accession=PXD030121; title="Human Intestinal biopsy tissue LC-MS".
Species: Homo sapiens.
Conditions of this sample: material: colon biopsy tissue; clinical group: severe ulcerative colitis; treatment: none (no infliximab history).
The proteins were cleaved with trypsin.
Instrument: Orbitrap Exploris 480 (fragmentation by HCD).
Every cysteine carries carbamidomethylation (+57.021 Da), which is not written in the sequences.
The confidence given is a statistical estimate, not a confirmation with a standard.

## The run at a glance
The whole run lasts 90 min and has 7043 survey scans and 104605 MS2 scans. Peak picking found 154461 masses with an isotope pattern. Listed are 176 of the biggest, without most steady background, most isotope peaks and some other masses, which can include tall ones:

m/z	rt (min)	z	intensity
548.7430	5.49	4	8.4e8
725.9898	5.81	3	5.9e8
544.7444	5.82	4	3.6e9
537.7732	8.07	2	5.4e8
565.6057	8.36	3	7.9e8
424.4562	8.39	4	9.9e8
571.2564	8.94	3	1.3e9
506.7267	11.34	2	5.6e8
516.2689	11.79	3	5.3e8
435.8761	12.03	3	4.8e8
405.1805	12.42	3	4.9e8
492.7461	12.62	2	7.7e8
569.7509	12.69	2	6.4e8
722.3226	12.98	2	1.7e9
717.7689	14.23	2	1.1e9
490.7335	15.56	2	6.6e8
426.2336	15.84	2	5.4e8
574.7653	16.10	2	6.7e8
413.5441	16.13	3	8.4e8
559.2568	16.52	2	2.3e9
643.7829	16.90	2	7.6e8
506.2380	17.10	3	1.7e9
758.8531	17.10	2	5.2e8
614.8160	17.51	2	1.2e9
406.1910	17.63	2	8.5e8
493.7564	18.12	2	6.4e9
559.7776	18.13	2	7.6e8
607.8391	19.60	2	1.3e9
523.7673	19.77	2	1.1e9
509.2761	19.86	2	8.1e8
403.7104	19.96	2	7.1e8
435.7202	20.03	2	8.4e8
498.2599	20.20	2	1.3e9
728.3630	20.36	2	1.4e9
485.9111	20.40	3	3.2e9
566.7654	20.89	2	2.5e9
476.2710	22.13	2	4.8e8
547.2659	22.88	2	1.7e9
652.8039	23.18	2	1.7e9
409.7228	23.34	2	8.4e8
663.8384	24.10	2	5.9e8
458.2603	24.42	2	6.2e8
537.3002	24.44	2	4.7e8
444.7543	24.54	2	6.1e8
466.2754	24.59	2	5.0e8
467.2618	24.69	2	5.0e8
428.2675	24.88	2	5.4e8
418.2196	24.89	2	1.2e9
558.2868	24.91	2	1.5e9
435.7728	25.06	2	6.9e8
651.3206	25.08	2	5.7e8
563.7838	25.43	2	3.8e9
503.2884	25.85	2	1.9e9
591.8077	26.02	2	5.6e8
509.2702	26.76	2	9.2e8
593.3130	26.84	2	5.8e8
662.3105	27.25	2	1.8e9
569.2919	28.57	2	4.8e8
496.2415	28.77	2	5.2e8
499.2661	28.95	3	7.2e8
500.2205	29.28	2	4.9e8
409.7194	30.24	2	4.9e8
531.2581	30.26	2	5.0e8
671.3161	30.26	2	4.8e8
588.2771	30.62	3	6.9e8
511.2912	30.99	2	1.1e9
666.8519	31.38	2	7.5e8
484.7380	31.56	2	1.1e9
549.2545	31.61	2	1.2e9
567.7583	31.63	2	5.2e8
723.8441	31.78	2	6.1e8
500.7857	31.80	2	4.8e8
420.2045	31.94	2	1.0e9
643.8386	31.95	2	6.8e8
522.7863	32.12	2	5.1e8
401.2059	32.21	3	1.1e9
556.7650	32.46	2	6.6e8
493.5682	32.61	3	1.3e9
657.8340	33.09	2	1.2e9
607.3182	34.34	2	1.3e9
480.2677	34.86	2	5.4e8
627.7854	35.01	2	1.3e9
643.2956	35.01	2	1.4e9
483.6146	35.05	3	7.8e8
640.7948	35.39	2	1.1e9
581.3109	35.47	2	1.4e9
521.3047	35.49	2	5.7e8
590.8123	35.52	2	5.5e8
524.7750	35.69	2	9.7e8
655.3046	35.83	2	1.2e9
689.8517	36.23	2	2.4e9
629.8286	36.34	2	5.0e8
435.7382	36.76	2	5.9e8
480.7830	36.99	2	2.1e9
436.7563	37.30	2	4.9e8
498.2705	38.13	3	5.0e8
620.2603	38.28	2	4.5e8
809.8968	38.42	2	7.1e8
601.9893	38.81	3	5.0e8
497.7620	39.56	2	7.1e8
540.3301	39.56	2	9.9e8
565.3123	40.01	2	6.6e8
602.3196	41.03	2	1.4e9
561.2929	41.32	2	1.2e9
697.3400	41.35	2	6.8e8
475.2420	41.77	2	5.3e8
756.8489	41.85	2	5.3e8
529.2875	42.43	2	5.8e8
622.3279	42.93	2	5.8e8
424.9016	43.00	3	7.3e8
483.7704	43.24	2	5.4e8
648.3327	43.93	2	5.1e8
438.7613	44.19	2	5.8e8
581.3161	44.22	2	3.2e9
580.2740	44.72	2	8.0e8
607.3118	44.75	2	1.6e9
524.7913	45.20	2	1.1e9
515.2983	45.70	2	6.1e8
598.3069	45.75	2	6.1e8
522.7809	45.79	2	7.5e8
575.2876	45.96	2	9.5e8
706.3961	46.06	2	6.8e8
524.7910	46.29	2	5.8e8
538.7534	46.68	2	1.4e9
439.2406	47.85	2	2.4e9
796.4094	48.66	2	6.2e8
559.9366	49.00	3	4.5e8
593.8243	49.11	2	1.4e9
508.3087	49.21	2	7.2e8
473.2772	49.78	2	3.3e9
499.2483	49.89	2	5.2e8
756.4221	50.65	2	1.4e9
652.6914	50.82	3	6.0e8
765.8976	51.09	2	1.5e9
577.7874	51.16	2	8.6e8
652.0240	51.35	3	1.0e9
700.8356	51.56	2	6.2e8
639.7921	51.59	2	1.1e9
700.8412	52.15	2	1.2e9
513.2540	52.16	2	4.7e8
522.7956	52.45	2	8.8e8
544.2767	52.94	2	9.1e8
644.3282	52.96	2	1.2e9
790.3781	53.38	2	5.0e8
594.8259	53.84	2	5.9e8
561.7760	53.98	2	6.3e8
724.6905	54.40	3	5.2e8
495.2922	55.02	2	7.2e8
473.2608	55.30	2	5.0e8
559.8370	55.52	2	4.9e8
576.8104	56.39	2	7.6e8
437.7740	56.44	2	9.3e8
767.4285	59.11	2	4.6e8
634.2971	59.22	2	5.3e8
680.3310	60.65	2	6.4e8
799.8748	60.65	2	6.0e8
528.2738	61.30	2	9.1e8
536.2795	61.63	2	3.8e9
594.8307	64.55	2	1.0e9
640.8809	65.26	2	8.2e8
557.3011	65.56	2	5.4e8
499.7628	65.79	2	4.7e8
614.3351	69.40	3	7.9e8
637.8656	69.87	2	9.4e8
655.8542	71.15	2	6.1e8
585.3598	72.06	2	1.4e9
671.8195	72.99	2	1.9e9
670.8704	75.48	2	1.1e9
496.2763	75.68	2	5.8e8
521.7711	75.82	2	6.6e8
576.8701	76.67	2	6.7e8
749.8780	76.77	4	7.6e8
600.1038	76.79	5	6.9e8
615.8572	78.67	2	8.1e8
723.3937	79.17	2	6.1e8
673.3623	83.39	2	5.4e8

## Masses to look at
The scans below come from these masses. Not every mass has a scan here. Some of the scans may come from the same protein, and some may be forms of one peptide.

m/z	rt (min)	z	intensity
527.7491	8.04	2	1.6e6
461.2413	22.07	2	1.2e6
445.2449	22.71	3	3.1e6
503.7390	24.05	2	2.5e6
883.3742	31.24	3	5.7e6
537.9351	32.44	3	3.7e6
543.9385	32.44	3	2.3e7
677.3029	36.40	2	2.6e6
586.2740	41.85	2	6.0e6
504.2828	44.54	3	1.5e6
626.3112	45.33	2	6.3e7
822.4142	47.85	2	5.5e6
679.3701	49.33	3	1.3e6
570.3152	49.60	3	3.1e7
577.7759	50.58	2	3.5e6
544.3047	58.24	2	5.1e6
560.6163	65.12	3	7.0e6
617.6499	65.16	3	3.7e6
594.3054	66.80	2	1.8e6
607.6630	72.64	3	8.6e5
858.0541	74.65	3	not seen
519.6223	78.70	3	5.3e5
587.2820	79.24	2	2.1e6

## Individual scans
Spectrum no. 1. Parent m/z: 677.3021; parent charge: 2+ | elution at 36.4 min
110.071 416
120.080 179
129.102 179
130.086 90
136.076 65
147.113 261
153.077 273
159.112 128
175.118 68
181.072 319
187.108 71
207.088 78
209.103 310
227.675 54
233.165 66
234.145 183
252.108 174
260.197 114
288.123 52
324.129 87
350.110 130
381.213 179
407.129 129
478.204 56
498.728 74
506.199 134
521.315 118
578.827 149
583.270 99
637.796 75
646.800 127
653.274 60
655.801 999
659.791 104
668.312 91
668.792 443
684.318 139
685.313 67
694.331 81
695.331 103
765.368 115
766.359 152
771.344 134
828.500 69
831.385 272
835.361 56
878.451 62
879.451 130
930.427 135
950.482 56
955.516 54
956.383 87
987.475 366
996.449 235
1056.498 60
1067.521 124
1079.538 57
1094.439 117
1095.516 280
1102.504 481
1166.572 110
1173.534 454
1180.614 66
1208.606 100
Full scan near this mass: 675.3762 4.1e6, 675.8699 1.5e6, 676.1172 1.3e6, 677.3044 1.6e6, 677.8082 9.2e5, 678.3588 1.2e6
Fragment assignments: 110.071 is Imm-H; 120.080 is Imm-F; 129.102 is y1-18; 130.086 is y1-17; 147.113 is y1; 153.077 is a1; 181.072 is b1; 234.145 is y2; 252.108 is b2; 381.213 is y3; 583.270 is y5; 668.792 is precursor-17(2+); 684.318 is y6; 771.344 is b7; 831.385 is y7; 987.475 is y9; 1102.504 is y10; 1173.534 is y11
Top candidate: [Carbamyl]-HADGVFTSDFSK
Confidence: strong
Not ruled out: none
Source protein: VIP peptides (VIP, P01282)

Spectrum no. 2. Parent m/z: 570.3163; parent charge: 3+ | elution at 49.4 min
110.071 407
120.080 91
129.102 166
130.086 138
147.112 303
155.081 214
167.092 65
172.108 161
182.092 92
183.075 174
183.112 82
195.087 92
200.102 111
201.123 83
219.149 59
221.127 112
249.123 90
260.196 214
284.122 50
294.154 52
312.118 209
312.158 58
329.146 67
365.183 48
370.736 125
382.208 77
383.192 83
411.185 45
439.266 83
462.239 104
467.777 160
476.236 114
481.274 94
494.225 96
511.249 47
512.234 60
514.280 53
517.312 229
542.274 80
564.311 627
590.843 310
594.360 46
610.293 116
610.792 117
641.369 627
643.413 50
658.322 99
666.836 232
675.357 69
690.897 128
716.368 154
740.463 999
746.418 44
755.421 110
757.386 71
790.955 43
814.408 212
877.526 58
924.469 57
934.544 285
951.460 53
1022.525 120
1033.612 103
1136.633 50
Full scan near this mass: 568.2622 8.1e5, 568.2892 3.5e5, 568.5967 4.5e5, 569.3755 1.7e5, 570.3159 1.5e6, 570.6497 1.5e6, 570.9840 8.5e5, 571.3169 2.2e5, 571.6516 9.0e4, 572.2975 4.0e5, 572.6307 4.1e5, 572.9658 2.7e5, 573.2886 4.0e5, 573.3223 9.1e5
Fragment assignments: 110.071 is Imm-H; 120.080 is Imm-F; 129.102 is y1-18; 130.086 is y1-17; 147.112 is y1; 155.081 is internal-PG; 167.092 is internal-GH-28; 172.108 is a2; 182.092 is b2-18; 183.075 is b2-17; 183.112 is internal-VT-18; 195.087 is internal-GH; 200.102 is b2; 201.123 is internal-VT; 221.127 is internal-TF-28; 249.123 is internal-TF; 260.196 is y2; 294.154 is internal-VGH; 312.118 is b3-17; 329.146 is b3; 370.736 is y7(2+); 382.208 is internal-PGNL; 411.185 is b4-17; 439.266 is y8(2+); 467.777 is y9(2+); 476.236 is b9-18(2+); 481.274 is internal-PGNLV; 511.249 is b5-18; 512.234 is b5-17; 517.312 is y10(2+); 564.311 is precursor-18(3+); 590.843 is y11(2+); 594.360 is internal-PGNLVI; 610.293 is b12-18(2+); 610.792 is b12-17(2+); 641.369 is y12(2+); 643.413 is y6; 658.322 is b6-18; 666.836 is b13-18(2+); 690.897 is y13(2+); 716.368 is b14-18(2+); 740.463 is y7; 746.418 is y14-18(2+); 755.421 is y14(2+); 757.386 is b7-18; 814.408 is b8-18; 877.526 is y8; 934.544 is y9; 951.460 is b9-18; 1033.612 is y10
Top candidate: QAEVTFVGHPGNLVIK
Confidence: very strong
Not ruled out: none
Source protein: Nidogen-1 (NID1, P14543)

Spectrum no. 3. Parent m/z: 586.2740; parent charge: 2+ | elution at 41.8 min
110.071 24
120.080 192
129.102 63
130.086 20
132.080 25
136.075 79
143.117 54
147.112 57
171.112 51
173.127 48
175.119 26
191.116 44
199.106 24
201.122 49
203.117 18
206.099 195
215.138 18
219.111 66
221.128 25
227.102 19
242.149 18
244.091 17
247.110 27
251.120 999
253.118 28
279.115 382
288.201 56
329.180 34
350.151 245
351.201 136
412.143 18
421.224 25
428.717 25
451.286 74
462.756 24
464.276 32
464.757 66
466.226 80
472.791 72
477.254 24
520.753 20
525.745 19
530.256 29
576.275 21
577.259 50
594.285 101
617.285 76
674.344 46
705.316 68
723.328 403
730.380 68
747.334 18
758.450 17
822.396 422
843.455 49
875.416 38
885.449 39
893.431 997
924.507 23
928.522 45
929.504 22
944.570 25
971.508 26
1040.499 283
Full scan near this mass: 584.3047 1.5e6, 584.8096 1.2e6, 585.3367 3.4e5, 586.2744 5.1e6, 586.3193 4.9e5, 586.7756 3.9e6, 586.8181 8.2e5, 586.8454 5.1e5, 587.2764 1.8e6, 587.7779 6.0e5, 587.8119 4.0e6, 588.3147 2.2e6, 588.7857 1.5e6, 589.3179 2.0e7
Fragment assignments: 120.080 is Imm-F; 129.102 is y1-18; 130.086 is y1-17; 143.117 is internal-AV-28; 147.112 is y1; 171.112 is internal-AV; 191.116 is internal-FA-28; 219.111 is internal-FA; 244.091 is internal-QD; 251.120 is a2; 279.115 is b2; 350.151 is b3; 351.201 is y3; 466.226 is y4; 520.753 is y9(2+); 576.275 is y5-18; 577.259 is y5-17; 594.285 is y5; 705.316 is y6-18; 723.328 is y6; 822.396 is y7; 875.416 is y8-18; 893.431 is y8; 1040.499 is y9
Top candidate: MFAVEQDGFK
Confidence: very strong
Not ruled out: none
Source protein: Nidogen-1 (NID1, P14543)

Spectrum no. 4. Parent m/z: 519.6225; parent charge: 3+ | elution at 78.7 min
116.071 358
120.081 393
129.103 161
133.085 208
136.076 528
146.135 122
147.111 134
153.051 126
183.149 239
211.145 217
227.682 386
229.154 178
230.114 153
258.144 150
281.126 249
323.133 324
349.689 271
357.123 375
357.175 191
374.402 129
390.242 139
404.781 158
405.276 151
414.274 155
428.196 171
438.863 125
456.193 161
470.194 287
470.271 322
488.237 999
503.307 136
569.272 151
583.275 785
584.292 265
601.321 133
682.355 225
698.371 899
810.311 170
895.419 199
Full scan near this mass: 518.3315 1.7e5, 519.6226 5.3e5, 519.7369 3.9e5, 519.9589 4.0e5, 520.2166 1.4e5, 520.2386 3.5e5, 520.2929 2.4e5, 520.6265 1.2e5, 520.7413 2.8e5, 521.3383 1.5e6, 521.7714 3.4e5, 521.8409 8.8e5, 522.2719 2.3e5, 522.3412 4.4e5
Fragment assignments: 129.103 is y1-18; 136.076 is Imm-Y; 147.111 is y1; 258.144 is y2-18; 349.689 is y6(2+); 357.175 is b3; 488.237 is y4; 584.292 is y5-17; 601.321 is y5; 698.371 is y6
Top candidate: LDQLIYIPLPDEK
Confidence: strong
Not ruled out: none
Source protein: Transitional endoplasmic reticulum ATPase (VCP, P55072)

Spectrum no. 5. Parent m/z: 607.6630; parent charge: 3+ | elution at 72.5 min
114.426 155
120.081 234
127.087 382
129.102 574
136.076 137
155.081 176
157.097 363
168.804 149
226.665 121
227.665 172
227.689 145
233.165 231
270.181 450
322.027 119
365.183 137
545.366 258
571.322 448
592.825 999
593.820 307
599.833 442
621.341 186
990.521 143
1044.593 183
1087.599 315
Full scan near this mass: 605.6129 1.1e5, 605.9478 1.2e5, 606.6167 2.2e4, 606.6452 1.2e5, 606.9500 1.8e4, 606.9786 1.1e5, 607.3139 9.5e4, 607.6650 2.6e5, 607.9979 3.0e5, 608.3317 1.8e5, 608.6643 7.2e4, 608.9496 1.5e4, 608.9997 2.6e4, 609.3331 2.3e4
Fragment assignments: -
Top candidate: no confident match

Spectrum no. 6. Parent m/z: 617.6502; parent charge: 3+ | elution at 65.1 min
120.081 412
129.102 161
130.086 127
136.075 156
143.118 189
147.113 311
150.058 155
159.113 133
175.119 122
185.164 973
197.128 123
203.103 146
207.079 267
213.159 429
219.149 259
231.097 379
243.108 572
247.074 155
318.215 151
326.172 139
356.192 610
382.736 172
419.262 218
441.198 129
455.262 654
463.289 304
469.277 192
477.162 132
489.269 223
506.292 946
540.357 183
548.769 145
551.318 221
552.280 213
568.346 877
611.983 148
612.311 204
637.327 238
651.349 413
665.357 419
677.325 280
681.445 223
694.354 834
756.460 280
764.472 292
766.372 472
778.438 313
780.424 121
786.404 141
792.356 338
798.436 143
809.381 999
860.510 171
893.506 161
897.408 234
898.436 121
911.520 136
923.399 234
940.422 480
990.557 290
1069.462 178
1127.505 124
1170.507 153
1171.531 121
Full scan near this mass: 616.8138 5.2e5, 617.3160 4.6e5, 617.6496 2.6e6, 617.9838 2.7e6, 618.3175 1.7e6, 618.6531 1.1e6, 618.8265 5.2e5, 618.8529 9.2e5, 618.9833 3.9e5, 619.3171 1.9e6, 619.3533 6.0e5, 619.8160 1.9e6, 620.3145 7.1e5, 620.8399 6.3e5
Fragment assignments: 129.102 is y1-18; 130.086 is y1-17; 147.113 is y1; 185.164 is a2; 203.103 is internal-TE-28; 213.159 is b2; 231.097 is internal-TE; 243.108 is internal-NQ; 247.074 is internal-MD; 318.215 is y2; 356.192 is internal-INQ; 419.262 is y3; 455.262 is b4; 469.277 is internal-INQI; 477.162 is internal-TEMD; 489.269 is y4-17; 506.292 is y4; 551.318 is b5-17; 568.346 is b5; 637.327 is y5; 677.325 is y6-17; 694.354 is y6; 764.472 is b7-18; 792.356 is y7-17; 809.381 is y7; 893.506 is b8-18; 911.520 is b8; 923.399 is y8-17; 940.422 is y8; 1069.462 is y9; 1170.507 is y10
Top candidate: VINQILTEMDGMSTK[Carbamyl]K
Confidence: strong
Not ruled out: none
Source protein: Transitional endoplasmic reticulum ATPase (VCP, P55072)

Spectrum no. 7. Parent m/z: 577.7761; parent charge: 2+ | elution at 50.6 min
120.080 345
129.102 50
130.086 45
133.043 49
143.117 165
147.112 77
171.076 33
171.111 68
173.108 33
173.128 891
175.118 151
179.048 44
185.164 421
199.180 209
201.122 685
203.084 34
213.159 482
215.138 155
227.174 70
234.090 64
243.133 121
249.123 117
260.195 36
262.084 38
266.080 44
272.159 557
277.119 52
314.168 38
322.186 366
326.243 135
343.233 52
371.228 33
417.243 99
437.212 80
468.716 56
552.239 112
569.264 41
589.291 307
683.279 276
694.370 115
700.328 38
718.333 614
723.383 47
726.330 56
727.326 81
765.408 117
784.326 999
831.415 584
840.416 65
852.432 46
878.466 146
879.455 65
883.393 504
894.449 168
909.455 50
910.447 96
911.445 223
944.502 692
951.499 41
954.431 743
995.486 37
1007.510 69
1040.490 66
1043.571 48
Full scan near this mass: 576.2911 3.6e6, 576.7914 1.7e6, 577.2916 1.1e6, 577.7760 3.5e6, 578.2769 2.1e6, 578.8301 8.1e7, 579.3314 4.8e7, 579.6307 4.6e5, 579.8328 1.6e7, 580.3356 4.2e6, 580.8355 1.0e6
Fragment assignments: 120.080 is Imm-F; 143.117 is internal-AV-28; 171.111 is internal-AV; 173.128 is a2; 175.118 is y1; 201.122 is b2; 272.159 is b3; 322.186 is y2; 343.233 is a4; 371.228 is b4; 437.212 is y3; 468.716 is y8-18(2+); 552.239 is y4; 569.264 is precursor-17(2+); 683.279 is y5; 700.328 is b7-18; 784.326 is y6; 883.393 is y7; 954.431 is y8
Top candidate: SLAVTMDDFR
Confidence: very strong
Not ruled out: none
Source protein: Transitional endoplasmic reticulum ATPase (VCP, P55072)

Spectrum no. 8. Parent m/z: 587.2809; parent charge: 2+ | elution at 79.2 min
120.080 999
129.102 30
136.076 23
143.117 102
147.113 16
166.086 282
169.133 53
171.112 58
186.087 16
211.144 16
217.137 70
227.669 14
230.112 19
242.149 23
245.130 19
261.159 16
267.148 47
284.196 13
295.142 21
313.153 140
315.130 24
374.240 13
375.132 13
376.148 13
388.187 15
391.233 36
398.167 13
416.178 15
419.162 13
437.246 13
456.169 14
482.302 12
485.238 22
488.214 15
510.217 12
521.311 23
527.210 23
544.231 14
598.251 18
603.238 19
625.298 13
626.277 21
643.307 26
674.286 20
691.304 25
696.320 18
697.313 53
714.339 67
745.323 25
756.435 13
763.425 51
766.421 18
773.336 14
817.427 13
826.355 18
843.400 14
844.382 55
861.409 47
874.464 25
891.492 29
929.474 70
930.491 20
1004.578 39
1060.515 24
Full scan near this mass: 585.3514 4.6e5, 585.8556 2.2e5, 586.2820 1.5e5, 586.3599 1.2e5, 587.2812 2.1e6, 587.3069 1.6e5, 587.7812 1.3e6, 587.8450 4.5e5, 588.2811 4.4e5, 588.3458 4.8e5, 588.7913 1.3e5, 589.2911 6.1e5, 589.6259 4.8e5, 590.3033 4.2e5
Fragment assignments: 120.080 is Imm-F; 143.117 is a2; 166.086 is y1; 171.112 is b2; 186.087 is internal-AN; 230.112 is internal-TGA; 242.149 is b3; 295.142 is y2-18; 313.153 is y2; 315.130 is internal-ANE; 416.178 is internal-ANET; 485.238 is b5; 625.298 is b7-18; 626.277 is b7-17; 643.307 is b7; 697.313 is b8-17; 714.339 is b8; 843.400 is b9-18; 844.382 is b9-17; 861.409 is b9
Top candidate: AVANETGAFFF
Confidence: very strong
Not ruled out: none
Source protein: Transitional endoplasmic reticulum ATPase (VCP, P55072)

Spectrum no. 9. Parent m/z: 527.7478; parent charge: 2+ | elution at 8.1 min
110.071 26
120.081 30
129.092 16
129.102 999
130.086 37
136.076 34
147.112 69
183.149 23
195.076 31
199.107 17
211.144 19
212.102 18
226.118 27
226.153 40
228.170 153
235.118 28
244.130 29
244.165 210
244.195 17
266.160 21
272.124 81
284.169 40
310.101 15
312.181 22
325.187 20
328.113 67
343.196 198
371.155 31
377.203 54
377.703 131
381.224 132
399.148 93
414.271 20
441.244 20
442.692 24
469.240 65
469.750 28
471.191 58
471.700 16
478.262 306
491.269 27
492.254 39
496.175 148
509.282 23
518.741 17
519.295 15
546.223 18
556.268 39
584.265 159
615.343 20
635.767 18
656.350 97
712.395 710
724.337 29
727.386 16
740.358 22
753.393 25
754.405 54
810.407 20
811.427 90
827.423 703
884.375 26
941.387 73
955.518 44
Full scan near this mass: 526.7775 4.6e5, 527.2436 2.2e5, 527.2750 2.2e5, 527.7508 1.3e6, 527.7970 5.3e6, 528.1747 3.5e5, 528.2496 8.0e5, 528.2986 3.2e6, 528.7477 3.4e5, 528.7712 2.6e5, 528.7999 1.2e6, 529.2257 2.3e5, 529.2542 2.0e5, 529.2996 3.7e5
Fragment assignments: 110.071 is Imm-H; 120.081 is Imm-F; 129.102 is y1-18; 130.086 is y1-17; 147.112 is y1; 195.076 is b2-18; 266.160 is y2-18; 284.169 is y2; 310.101 is b3-18; 328.113 is b3; 371.155 is a4; 381.224 is y3; 399.148 is b4; 491.269 is y4-18; 492.254 is y4-17; 509.282 is y4; 518.741 is precursor-18(2+); 546.223 is b5; 656.350 is y5; 727.386 is y6
Top candidate: [Glu->pyro-Glu]-ETDAFQPHK
Confidence: very weak
Not ruled out: none
Source protein: Nidogen-1 (NID1, P14543), if the peptide is right

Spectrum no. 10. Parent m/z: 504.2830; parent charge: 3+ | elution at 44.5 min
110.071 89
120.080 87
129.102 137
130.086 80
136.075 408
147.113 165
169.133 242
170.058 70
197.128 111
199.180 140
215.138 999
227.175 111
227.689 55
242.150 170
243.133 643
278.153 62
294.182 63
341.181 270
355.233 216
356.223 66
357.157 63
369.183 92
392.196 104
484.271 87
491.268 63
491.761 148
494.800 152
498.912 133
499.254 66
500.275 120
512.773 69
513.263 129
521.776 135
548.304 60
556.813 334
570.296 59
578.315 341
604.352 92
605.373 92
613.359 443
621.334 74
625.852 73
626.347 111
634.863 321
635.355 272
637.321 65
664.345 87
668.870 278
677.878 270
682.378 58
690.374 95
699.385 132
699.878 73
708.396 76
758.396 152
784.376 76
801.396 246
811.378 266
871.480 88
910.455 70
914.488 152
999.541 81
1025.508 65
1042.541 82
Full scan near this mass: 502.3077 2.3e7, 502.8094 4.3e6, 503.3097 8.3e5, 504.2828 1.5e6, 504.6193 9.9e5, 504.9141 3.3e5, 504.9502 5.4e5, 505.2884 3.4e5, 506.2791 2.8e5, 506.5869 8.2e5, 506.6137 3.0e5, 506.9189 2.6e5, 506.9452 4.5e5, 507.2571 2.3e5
Fragment assignments: 110.071 is Imm-H; 129.102 is y1-18; 130.086 is y1-17; 147.113 is y1; 199.180 is internal-IL-28; 215.138 is a2; 227.175 is internal-IL; 242.150 is internal-LQ; 243.133 is b2; 278.153 is y2; 355.233 is internal-ILQ; 356.223 is b3; 392.196 is y3; 512.773 is y8-18(2+); 513.263 is y8-17(2+); 521.776 is y8(2+); 578.315 is y9(2+); 625.852 is y10-18(2+); 626.347 is y10-17(2+); 634.863 is y10(2+); 664.345 is y5; 690.374 is y11-18(2+); 699.385 is y11(2+); 784.376 is y6-17; 801.396 is y6; 914.488 is y7; 1025.508 is y8-17; 1042.541 is y8
Top candidate: LEILQIHTK[Carbamyl]NMK
Confidence: strong
Not ruled out: none
Source protein: Transitional endoplasmic reticulum ATPase (VCP, P55072)

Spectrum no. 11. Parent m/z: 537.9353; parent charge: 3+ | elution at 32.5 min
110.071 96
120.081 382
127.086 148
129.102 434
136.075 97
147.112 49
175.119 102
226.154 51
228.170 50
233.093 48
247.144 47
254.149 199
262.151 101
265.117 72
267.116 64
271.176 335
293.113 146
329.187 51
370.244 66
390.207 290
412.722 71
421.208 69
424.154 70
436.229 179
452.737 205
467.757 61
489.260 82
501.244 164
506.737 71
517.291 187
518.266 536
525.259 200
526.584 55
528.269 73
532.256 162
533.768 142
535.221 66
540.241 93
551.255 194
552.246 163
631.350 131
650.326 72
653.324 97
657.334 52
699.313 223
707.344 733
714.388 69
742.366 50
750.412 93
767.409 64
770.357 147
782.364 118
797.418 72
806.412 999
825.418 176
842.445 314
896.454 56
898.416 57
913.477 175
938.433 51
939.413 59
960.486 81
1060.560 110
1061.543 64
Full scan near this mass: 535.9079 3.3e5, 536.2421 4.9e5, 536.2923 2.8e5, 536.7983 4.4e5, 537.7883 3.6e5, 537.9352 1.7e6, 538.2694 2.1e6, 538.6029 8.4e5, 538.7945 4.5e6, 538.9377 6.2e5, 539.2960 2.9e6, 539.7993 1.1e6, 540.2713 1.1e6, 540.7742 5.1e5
Fragment assignments: 120.081 is Imm-F; 136.075 is Imm-Y; 175.119 is y1; 262.151 is y2; 390.207 is y3; 412.722 is y7-18(2+); 421.208 is b3; 424.154 is internal-YEM; 501.244 is y4-17; 518.266 is y4; 532.256 is precursor-17(3+); 535.221 is b4-17; 552.246 is b4; 631.350 is y5; 699.313 is b5; 714.388 is y6; 742.366 is y12(2+); 770.357 is b6; 825.418 is y7-17; 842.445 is y7; 896.454 is y8-17; 898.416 is b7; 913.477 is y8; 1060.560 is y9
Top candidate: KYEMFAQT[Dehydrated]LQQSR
Confidence: strong
Not ruled out: none
Source protein: Transitional endoplasmic reticulum ATPase (VCP, P55072)

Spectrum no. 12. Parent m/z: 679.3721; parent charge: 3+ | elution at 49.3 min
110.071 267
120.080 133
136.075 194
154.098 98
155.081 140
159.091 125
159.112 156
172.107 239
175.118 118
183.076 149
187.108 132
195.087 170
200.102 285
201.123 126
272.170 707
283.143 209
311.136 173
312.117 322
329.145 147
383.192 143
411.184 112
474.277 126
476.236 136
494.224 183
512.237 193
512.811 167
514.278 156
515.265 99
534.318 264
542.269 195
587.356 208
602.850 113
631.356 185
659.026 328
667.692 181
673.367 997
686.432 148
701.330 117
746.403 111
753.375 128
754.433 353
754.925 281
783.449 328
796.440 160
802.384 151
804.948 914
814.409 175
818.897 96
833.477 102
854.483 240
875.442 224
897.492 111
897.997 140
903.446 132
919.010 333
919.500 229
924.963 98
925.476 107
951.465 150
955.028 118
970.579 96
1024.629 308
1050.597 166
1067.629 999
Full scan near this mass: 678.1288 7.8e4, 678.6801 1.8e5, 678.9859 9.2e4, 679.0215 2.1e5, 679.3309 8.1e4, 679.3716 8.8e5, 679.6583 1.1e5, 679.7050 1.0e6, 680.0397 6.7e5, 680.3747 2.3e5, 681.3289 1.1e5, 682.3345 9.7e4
Relative to scan 2, the neutral mass is about 327.17 Da heavier. Shared peaks include scan 2's b2 and b3. Shifted by that mass, divided by the ion's charge: that scan's y1 to 474.277 (y3 here), y2 to 587.356 (y4 here), y6 to 970.579 (y8 here), y7 to 1067.629 (y9 here), y7(2+) to 534.318 (y9(2+) here).
Fragment assignments: 110.071 is Imm-H; 120.080 is Imm-F; 155.081 is internal-PG; 172.107 is a2; 175.118 is y1; 183.076 is b2-17; 195.087 is internal-GH; 200.102 is b2; 201.123 is internal-VT; 311.136 is b3-18; 312.117 is b3-17; 329.145 is b3; 411.184 is b4-17; 474.277 is y3; 476.236 is b9-18(2+); 512.237 is b5-17; 534.318 is y9(2+); 587.356 is y4; 602.850 is y10(2+); 631.356 is y11(2+); 673.367 is precursor-18(3+); 686.432 is y5; 754.433 is y13(2+); 796.440 is y14-17(2+); 804.948 is y14(2+); 814.409 is b8-18; 854.483 is y15(2+); 919.010 is y16(2+); 951.465 is b9-18; 970.579 is y8; 1050.597 is y9-17; 1067.629 is y9
Top candidate: QAEVTFVGHPGNLVIK[Carbamyl]QR
Confidence: strong
Not ruled out: none
Source protein: Nidogen-1 (NID1, P14543)

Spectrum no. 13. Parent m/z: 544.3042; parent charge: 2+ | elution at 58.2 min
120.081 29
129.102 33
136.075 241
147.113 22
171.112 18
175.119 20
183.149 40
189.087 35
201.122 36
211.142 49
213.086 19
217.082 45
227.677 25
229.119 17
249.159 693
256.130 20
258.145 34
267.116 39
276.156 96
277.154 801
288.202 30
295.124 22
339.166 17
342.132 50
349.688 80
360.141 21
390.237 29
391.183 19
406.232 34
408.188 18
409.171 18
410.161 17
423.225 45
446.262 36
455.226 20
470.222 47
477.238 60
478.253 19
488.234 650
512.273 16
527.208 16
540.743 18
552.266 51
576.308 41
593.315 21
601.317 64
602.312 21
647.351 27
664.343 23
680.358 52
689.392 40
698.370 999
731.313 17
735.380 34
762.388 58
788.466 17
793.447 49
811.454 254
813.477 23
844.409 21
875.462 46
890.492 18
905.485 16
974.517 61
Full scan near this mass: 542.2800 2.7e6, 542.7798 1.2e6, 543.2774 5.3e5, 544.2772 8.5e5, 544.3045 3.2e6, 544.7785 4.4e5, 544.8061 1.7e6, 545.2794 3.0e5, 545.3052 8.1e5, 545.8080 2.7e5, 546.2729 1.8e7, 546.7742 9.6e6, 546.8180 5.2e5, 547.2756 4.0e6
Relative to scan 4, the neutral mass is about 469.25 Da lighter. The peaks in common include that scan's y1, y4, y5, y6 and y6(2+).
Fragment assignments: 129.102 is y1-18; 136.075 is Imm-Y; 147.113 is y1; 183.149 is internal-IP-28; 211.142 is internal-IP; 213.086 is internal-PD; 249.159 is a2; 258.145 is y2-18; 276.156 is y2; 277.154 is b2; 349.688 is y6(2+); 390.237 is b3; 391.183 is y3; 406.232 is y7(2+); 423.225 is internal-PLPD; 470.222 is y4-18; 488.234 is y4; 552.266 is internal-PLPDE; 601.317 is y5; 680.358 is y6-18; 698.370 is y6; 793.447 is y7-18; 811.454 is y7; 974.517 is y8
Top candidate: IYIPLPDEK
Confidence: very strong
Not ruled out: none
Source protein: Transitional endoplasmic reticulum ATPase (VCP, P55072)

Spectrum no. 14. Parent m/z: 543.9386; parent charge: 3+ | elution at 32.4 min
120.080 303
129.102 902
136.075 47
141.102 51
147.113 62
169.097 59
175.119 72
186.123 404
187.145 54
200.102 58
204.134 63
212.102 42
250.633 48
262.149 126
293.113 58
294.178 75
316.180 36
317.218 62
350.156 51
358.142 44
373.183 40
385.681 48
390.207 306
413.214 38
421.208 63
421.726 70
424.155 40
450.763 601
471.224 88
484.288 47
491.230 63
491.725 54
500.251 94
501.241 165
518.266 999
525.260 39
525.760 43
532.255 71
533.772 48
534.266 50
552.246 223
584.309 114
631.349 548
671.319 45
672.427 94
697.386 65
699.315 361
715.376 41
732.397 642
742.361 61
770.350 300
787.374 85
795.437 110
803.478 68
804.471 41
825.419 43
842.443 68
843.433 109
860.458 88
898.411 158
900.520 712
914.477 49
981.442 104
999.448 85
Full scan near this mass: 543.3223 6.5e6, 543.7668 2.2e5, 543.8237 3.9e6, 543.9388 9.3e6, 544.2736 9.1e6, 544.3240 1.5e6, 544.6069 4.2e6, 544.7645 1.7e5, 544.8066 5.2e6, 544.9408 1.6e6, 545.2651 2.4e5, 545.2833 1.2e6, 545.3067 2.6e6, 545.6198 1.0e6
Relative to scan 11, the neutral mass is about 18.01 Da heavier. Recurring here: that scan's b5, b6, b7, y1, y2, y3, y4 and y5. Shifted by that mass: that scan's y6 to 732.397, y7 to 860.458.
Fragment assignments: 120.080 is Imm-F; 136.075 is Imm-Y; 175.119 is y1; 200.102 is internal-AQ; 250.633 is y4-18(2+); 262.149 is y2; 293.113 is internal-YE; 316.180 is y5(2+); 350.156 is b5(2+); 373.183 is y3-17; 385.681 is b6(2+); 390.207 is y3; 421.208 is b3; 421.726 is y7-18(2+); 424.155 is internal-YEM; 491.230 is b8-18(2+); 491.725 is b8-17(2+); 500.251 is y4-18; 501.241 is y4-17; 518.266 is y4; 552.246 is b4; 631.349 is y5; 671.319 is a5; 699.315 is b5; 715.376 is y6-17; 732.397 is y6; 742.361 is y12-18(2+); 770.350 is b6; 842.443 is y7-18; 843.433 is y7-17; 860.458 is y7; 898.411 is b7; 914.477 is y8-17; 981.442 is b8-18; 999.448 is b8
Top candidate: KYEMFAQTLQQSR
Confidence: very strong
Not ruled out: none
Source protein: Transitional endoplasmic reticulum ATPase (VCP, P55072)

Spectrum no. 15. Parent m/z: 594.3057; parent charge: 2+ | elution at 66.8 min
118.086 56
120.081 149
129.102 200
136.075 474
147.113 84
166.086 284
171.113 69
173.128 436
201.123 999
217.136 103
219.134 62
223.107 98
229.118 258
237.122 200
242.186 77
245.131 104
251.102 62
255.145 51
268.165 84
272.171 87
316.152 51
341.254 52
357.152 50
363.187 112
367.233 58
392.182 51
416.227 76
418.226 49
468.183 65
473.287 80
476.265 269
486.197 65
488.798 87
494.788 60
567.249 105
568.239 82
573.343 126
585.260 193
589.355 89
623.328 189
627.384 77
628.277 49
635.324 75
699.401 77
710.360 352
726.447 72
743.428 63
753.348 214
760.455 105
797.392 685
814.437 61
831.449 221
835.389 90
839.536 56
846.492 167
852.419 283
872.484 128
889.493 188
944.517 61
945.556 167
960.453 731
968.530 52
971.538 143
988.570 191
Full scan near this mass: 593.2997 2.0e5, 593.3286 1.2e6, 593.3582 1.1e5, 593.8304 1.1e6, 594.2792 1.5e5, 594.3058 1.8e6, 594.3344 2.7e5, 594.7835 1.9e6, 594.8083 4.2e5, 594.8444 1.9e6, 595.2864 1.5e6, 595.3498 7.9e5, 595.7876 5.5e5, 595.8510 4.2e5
Fragment assignments: 120.081 is Imm-F; 166.086 is y1; 237.122 is y2; 468.183 is b4-18; 486.197 is b4; 567.249 is b5-18; 568.239 is b5-17; 585.260 is b5; 753.348 is b7; 835.389 is b8-17; 852.419 is b8; 944.517 is y9
Top candidate: ENNQVPAVVAF
Confidence: very strong
Not ruled out: none
Source protein: Nidogen-1 (NID1, P14543)

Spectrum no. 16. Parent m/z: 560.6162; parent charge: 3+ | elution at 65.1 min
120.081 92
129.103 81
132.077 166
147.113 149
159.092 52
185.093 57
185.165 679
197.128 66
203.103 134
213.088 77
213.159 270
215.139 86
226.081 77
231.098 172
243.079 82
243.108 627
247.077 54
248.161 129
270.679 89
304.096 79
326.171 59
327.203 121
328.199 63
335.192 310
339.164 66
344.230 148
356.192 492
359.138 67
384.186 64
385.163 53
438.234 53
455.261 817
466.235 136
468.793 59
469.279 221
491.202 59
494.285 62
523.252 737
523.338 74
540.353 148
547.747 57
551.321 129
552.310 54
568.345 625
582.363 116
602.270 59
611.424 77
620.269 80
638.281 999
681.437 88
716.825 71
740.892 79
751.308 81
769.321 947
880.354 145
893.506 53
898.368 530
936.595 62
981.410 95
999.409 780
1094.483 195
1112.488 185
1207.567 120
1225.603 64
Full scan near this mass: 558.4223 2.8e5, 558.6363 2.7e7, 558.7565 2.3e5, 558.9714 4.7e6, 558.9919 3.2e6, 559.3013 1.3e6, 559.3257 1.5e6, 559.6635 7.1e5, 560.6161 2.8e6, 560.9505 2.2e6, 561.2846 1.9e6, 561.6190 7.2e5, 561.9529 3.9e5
Relative to scan 6, this peptide measures about 171.10 Da lighter. Shared peaks include that scan's b2, b4, b5 and y1. Shifted by that mass: scan 6's y3 to 248.161 (y2 here), y4 to 335.192 (y3 here), y5 to 466.235 (y4 here), y6 to 523.252 (y5 here), y7 to 638.281 (y6 here).
Fragment assignments: 129.103 is y1-18; 147.113 is y1; 159.092 is y3-18(2+); 185.165 is a2; 197.128 is internal-LT-18; 203.103 is internal-TE-28; 213.088 is internal-TE-18; 213.159 is b2; 215.139 is internal-LT; 231.098 is internal-TE; 243.108 is internal-NQ; 247.077 is internal-MD; 248.161 is y2; 304.096 is internal-MDG; 327.203 is b3; 335.192 is y3; 356.192 is internal-INQ; 385.163 is y7(2+); 438.234 is b4-17; 455.261 is b4; 466.235 is y4; 469.279 is internal-INQI; 491.202 is y9-18(2+); 523.252 is y5; 540.353 is a5; 547.747 is y10-18(2+); 551.321 is b5-17; 568.345 is b5; 620.269 is y6-18; 638.281 is y6; 681.437 is b6; 751.308 is y7-18; 769.321 is y7; 880.354 is y8-18; 893.506 is b8-18; 898.368 is y8; 981.410 is y9-18; 999.409 is y9; 1094.483 is y10-18; 1112.488 is y10; 1207.567 is y11-18; 1225.603 is y11
Top candidate: VINQILTEMDGMSTK
Confidence: very strong
Not ruled out: none
Source protein: Transitional endoplasmic reticulum ATPase (VCP, P55072)

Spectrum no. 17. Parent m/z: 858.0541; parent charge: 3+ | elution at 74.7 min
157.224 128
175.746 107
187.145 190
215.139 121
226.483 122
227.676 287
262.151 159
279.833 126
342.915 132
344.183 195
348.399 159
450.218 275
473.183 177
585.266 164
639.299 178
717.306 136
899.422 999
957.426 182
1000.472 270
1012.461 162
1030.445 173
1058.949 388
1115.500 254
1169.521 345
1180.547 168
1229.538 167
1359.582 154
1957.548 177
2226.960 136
Fragment assignments: 262.151 is y2; 450.218 is y7(2+); 473.183 is b4; 639.299 is y5; 717.306 is b6; 899.422 is y7; 1000.472 is y8; 1012.461 is b9-18; 1030.445 is b9; 1115.500 is y9; 1229.538 is y10
Top candidate: EDIDMLQNALAENDTPYYDVSR
Confidence: strong
Not ruled out: none
Source protein: VIP peptides (VIP, P01282)

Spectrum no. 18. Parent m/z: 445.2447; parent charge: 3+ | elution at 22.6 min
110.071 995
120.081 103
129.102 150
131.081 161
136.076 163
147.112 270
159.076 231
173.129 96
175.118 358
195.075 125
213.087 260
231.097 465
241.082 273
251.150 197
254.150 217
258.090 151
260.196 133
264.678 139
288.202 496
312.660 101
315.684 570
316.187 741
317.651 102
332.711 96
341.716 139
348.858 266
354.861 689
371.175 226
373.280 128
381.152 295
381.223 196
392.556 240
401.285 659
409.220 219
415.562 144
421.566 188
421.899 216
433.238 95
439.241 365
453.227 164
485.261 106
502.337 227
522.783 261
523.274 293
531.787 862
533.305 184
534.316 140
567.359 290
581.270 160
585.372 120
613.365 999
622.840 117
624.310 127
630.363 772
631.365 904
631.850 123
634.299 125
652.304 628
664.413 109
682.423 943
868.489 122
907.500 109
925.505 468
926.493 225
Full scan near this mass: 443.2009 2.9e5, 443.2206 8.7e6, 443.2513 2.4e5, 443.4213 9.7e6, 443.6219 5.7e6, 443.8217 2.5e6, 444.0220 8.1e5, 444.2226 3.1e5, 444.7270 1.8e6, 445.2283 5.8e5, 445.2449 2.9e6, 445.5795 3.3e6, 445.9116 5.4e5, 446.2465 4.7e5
Fragment assignments: 110.071 is Imm-H; 131.081 is a2; 159.076 is b2; 175.118 is y1; 251.150 is internal-LH; 254.150 is b3-18; 288.202 is y2; 317.651 is b7-18(2+); 332.711 is y6-18(2+); 341.716 is y6(2+); 354.861 is y10(3+); 381.152 is internal-HGGE; 381.223 is a4; 392.556 is y11(3+); 401.285 is y3; 409.220 is b4; 421.566 is y12(3+); 421.899 is y12(3+) M+1; 439.241 is precursor-18(3+); 502.337 is y4; 522.783 is y10-18(2+); 523.274 is y10-17(2+); 531.787 is y10(2+); 567.359 is y5-18; 585.372 is y5; 622.840 is y12-18(2+); 624.310 is a7; 631.850 is y12(2+); 634.299 is b7-18; 652.304 is b7; 664.413 is y6-18; 682.423 is y6; 868.489 is y8; 907.500 is y9-18; 925.505 is y9
Top candidate: ASLHGGEPT[Dehydrated]TIIR
Confidence: moderate
Not ruled out: ASLHGGEPTT[Dehydrated]IIR (very weak)
Source protein: Nidogen-1 (NID1, P14543)

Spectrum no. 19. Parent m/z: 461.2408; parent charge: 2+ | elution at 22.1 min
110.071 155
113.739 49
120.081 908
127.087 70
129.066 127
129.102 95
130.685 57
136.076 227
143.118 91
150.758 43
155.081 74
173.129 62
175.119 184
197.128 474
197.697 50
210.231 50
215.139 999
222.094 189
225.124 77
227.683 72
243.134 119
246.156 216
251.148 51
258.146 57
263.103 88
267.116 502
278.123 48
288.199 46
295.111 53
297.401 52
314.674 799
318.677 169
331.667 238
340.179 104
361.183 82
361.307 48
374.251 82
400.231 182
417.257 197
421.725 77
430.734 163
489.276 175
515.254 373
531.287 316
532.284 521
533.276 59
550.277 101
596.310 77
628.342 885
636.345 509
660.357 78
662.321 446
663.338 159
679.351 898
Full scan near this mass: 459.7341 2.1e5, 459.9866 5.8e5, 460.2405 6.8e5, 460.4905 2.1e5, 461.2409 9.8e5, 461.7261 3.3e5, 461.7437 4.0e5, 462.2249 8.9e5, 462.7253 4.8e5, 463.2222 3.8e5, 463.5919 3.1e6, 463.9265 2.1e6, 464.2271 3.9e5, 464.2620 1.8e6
Fragment assignments: 120.081 is Imm-F; 175.119 is y1; 215.139 is a2; 225.124 is b2-18; 243.134 is b2; 246.156 is y2; 263.103 is internal-FD; 331.667 is y5-17(2+); 340.179 is y5(2+); 400.231 is y3-17; 417.257 is y3; 515.254 is y4-17; 532.284 is y4; 662.321 is y5-17; 679.351 is y5
Top candidate: EIFDK[Carbamyl]AR
Confidence: strong
Not ruled out: none
Source protein: Transitional endoplasmic reticulum ATPase (VCP, P55072)

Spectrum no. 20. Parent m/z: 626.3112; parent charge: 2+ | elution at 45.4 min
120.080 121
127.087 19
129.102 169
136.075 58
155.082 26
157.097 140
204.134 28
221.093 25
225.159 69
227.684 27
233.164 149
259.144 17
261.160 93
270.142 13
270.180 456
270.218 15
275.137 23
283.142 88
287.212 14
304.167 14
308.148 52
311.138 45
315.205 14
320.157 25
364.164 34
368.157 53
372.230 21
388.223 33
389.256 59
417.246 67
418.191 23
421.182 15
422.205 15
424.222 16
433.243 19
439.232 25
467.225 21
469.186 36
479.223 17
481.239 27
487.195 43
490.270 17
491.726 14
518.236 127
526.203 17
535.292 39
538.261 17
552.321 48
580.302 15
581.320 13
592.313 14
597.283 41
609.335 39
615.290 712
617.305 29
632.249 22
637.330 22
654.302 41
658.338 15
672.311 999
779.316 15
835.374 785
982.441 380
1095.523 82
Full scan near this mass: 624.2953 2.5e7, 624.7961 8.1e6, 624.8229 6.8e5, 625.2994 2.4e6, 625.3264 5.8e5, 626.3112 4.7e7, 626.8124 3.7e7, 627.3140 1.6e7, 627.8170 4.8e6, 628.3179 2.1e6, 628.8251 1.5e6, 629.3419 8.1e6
Fragment assignments: 120.080 is Imm-F; 127.087 is internal-GP-28; 129.102 is a2; 136.075 is Imm-Y; 155.082 is internal-GP; 157.097 is b2; 204.134 is y2; 221.093 is internal-YG; 233.164 is internal-LF-28; 261.160 is internal-LF; 270.180 is b3; 283.142 is internal-FY-28; 308.148 is y6(2+); 311.138 is internal-FY; 364.164 is y3; 368.157 is internal-FYG; 389.256 is a4; 417.246 is b4; 418.191 is y8(2+); 421.182 is y4; 424.222 is internal-LFY; 469.186 is internal-PPGCG; 481.239 is internal-LFYG; 491.726 is y9(2+); 518.236 is y5; 609.335 is a6; 615.290 is y6; 617.305 is precursor-18(2+); 637.330 is b6; 672.311 is y7; 835.374 is y8; 982.441 is y9; 1095.523 is y10
Top candidate: GVLFYGPPGCGK
Confidence: very strong
Not ruled out: none
Source protein: Transitional endoplasmic reticulum ATPase (VCP, P55072)

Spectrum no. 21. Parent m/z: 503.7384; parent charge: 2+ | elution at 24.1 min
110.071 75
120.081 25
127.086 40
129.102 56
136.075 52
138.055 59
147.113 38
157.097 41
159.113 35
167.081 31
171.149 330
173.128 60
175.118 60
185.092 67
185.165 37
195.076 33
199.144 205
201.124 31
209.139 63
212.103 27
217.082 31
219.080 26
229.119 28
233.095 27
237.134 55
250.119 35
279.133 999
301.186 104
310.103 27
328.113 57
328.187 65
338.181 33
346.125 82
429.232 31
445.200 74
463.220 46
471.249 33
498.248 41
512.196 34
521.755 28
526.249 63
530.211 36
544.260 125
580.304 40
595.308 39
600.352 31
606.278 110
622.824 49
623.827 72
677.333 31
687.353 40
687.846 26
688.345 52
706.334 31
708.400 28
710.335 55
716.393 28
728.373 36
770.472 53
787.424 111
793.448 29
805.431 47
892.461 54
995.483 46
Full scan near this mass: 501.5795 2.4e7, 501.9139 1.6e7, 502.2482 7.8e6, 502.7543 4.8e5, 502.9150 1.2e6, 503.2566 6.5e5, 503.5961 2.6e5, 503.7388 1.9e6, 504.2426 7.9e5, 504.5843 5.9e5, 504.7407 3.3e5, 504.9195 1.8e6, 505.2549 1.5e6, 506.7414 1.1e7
Fragment assignments: 136.075 is Imm-Y; 157.097 is internal-PS-28; 167.081 is internal-PS-18; 171.149 is a2; 185.092 is internal-PS; 199.144 is b2; 201.124 is internal-VE-28; 217.082 is internal-TD; 229.119 is internal-VE; 279.133 is y2; 328.113 is internal-ETD-18; 328.187 is b3; 346.125 is internal-ETD; 429.232 is b4; 463.220 is y4; 526.249 is b5-18; 544.260 is b5; 710.335 is b7-18
Top candidate: VVETDPSPY
Confidence: very strong
Not ruled out: none
Source protein: Transitional endoplasmic reticulum ATPase (VCP, P55072)

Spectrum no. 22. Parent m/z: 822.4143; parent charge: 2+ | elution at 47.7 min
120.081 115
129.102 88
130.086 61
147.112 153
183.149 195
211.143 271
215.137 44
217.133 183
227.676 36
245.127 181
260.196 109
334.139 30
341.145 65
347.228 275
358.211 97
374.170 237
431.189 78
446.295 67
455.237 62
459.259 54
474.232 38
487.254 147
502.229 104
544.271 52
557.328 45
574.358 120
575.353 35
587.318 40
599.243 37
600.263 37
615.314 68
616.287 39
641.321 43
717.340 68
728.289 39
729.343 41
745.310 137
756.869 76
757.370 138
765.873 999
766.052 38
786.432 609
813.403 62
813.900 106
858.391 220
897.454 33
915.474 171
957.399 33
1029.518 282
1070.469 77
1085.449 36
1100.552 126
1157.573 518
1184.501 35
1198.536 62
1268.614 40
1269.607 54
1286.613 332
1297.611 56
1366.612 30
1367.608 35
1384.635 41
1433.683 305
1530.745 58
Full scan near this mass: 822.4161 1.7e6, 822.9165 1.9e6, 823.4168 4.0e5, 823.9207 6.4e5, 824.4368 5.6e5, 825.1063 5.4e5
Fragment assignments: 120.081 is Imm-F; 129.102 is y1-18; 130.086 is y1-17; 147.112 is y1; 183.149 is a2; 211.143 is b2; 217.133 is internal-PF-28; 245.127 is internal-PF; 260.196 is y2; 334.139 is internal-FEG; 341.145 is internal-NEP; 347.228 is y3; 358.211 is b3; 374.170 is internal-PFE; 431.189 is internal-PFEG; 446.295 is y4; 459.259 is a4; 487.254 is b4; 502.229 is internal-PFEGA; 544.271 is b5; 557.328 is y5-17; 574.358 is y5; 587.318 is a6; 615.314 is b6; 717.340 is y13(2+); 729.343 is b7; 756.869 is y14-18(2+); 757.370 is y14-18(2+) M+1; 765.873 is y14(2+); 786.432 is y7; 813.403 is precursor-18(2+); 813.900 is precursor-17(2+); 858.391 is b8; 897.454 is y8-18; 915.474 is y8; 1029.518 is y9; 1070.469 is b10; 1100.552 is y10; 1157.573 is y11; 1198.536 is b11; 1268.614 is y12-18; 1269.607 is y12-17; 1286.613 is y12; 1297.611 is b12; 1366.612 is b13-18; 1367.608 is b13-17; 1384.635 is b13; 1433.683 is y13; 1530.745 is y14
Top candidate: IPFEGANEPDQVSLK
Confidence: very strong
Not ruled out: none
Source protein: VIP peptides (VIP, P01282)

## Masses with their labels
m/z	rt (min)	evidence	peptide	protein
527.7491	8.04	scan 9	[Glu->pyro-Glu]-ETDAFQPHK (only a guess)	NID1, if the peptide is right
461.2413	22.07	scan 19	EIFDK[Carbamyl]AR	VCP
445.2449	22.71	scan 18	ASLHGGEPT[Dehydrated]TIIR (site uncertain)	NID1
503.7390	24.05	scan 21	VVETDPSPY	VCP
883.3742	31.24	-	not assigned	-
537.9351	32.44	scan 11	KYEMFAQT[Dehydrated]LQQSR	VCP
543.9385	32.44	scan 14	KYEMFAQTLQQSR	VCP
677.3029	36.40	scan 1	[Carbamyl]-HADGVFTSDFSK	VIP
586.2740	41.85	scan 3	MFAVEQDGFK	NID1
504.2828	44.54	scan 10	LEILQIHTK[Carbamyl]NMK	VCP
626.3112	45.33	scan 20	GVLFYGPPGCGK	VCP
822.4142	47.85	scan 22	IPFEGANEPDQVSLK	VIP
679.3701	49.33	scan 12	QAEVTFVGHPGNLVIK[Carbamyl]QR	NID1
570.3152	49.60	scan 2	QAEVTFVGHPGNLVIK	NID1
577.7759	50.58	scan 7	SLAVTMDDFR	VCP
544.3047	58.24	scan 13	IYIPLPDEK	VCP
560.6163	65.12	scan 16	VINQILTEMDGMSTK	VCP
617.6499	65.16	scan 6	VINQILTEMDGMSTK[Carbamyl]K	VCP
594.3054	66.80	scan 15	ENNQVPAVVAF	NID1
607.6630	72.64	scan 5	not assigned	-
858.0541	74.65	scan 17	EDIDMLQNALAENDTPYYDVSR	VIP
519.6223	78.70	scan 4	LDQLIYIPLPDEK	VCP
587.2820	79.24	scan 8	AVANETGAFFF	VCP

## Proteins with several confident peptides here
- Scans 1, 17 and 22: 3 peptides of VIP peptides (VIP, P01282). These scans cover residues 41-77 and 81-92 of its 170 residues.
- Scans 2, 3, 12, 15 and 18: 5 peptides of Nidogen-1 (NID1, P14543). These scans cover residues 211-221, 497-506, 519-536 and 1005-1017 of its 1247 residues. Scan 9 may belong here too.
- Scans 4, 6, 7, 8, 10, 11, 13, 14, 16, 19, 20 and 21: 11 peptides of Transitional endoplasmic reticulum ATPase (VCP, P55072). These scans cover residues 165-173, 257-267, 378-389, 444-453, 513-524, 561-567, 600-615, 639-651 and 754-766 of its 806 residues.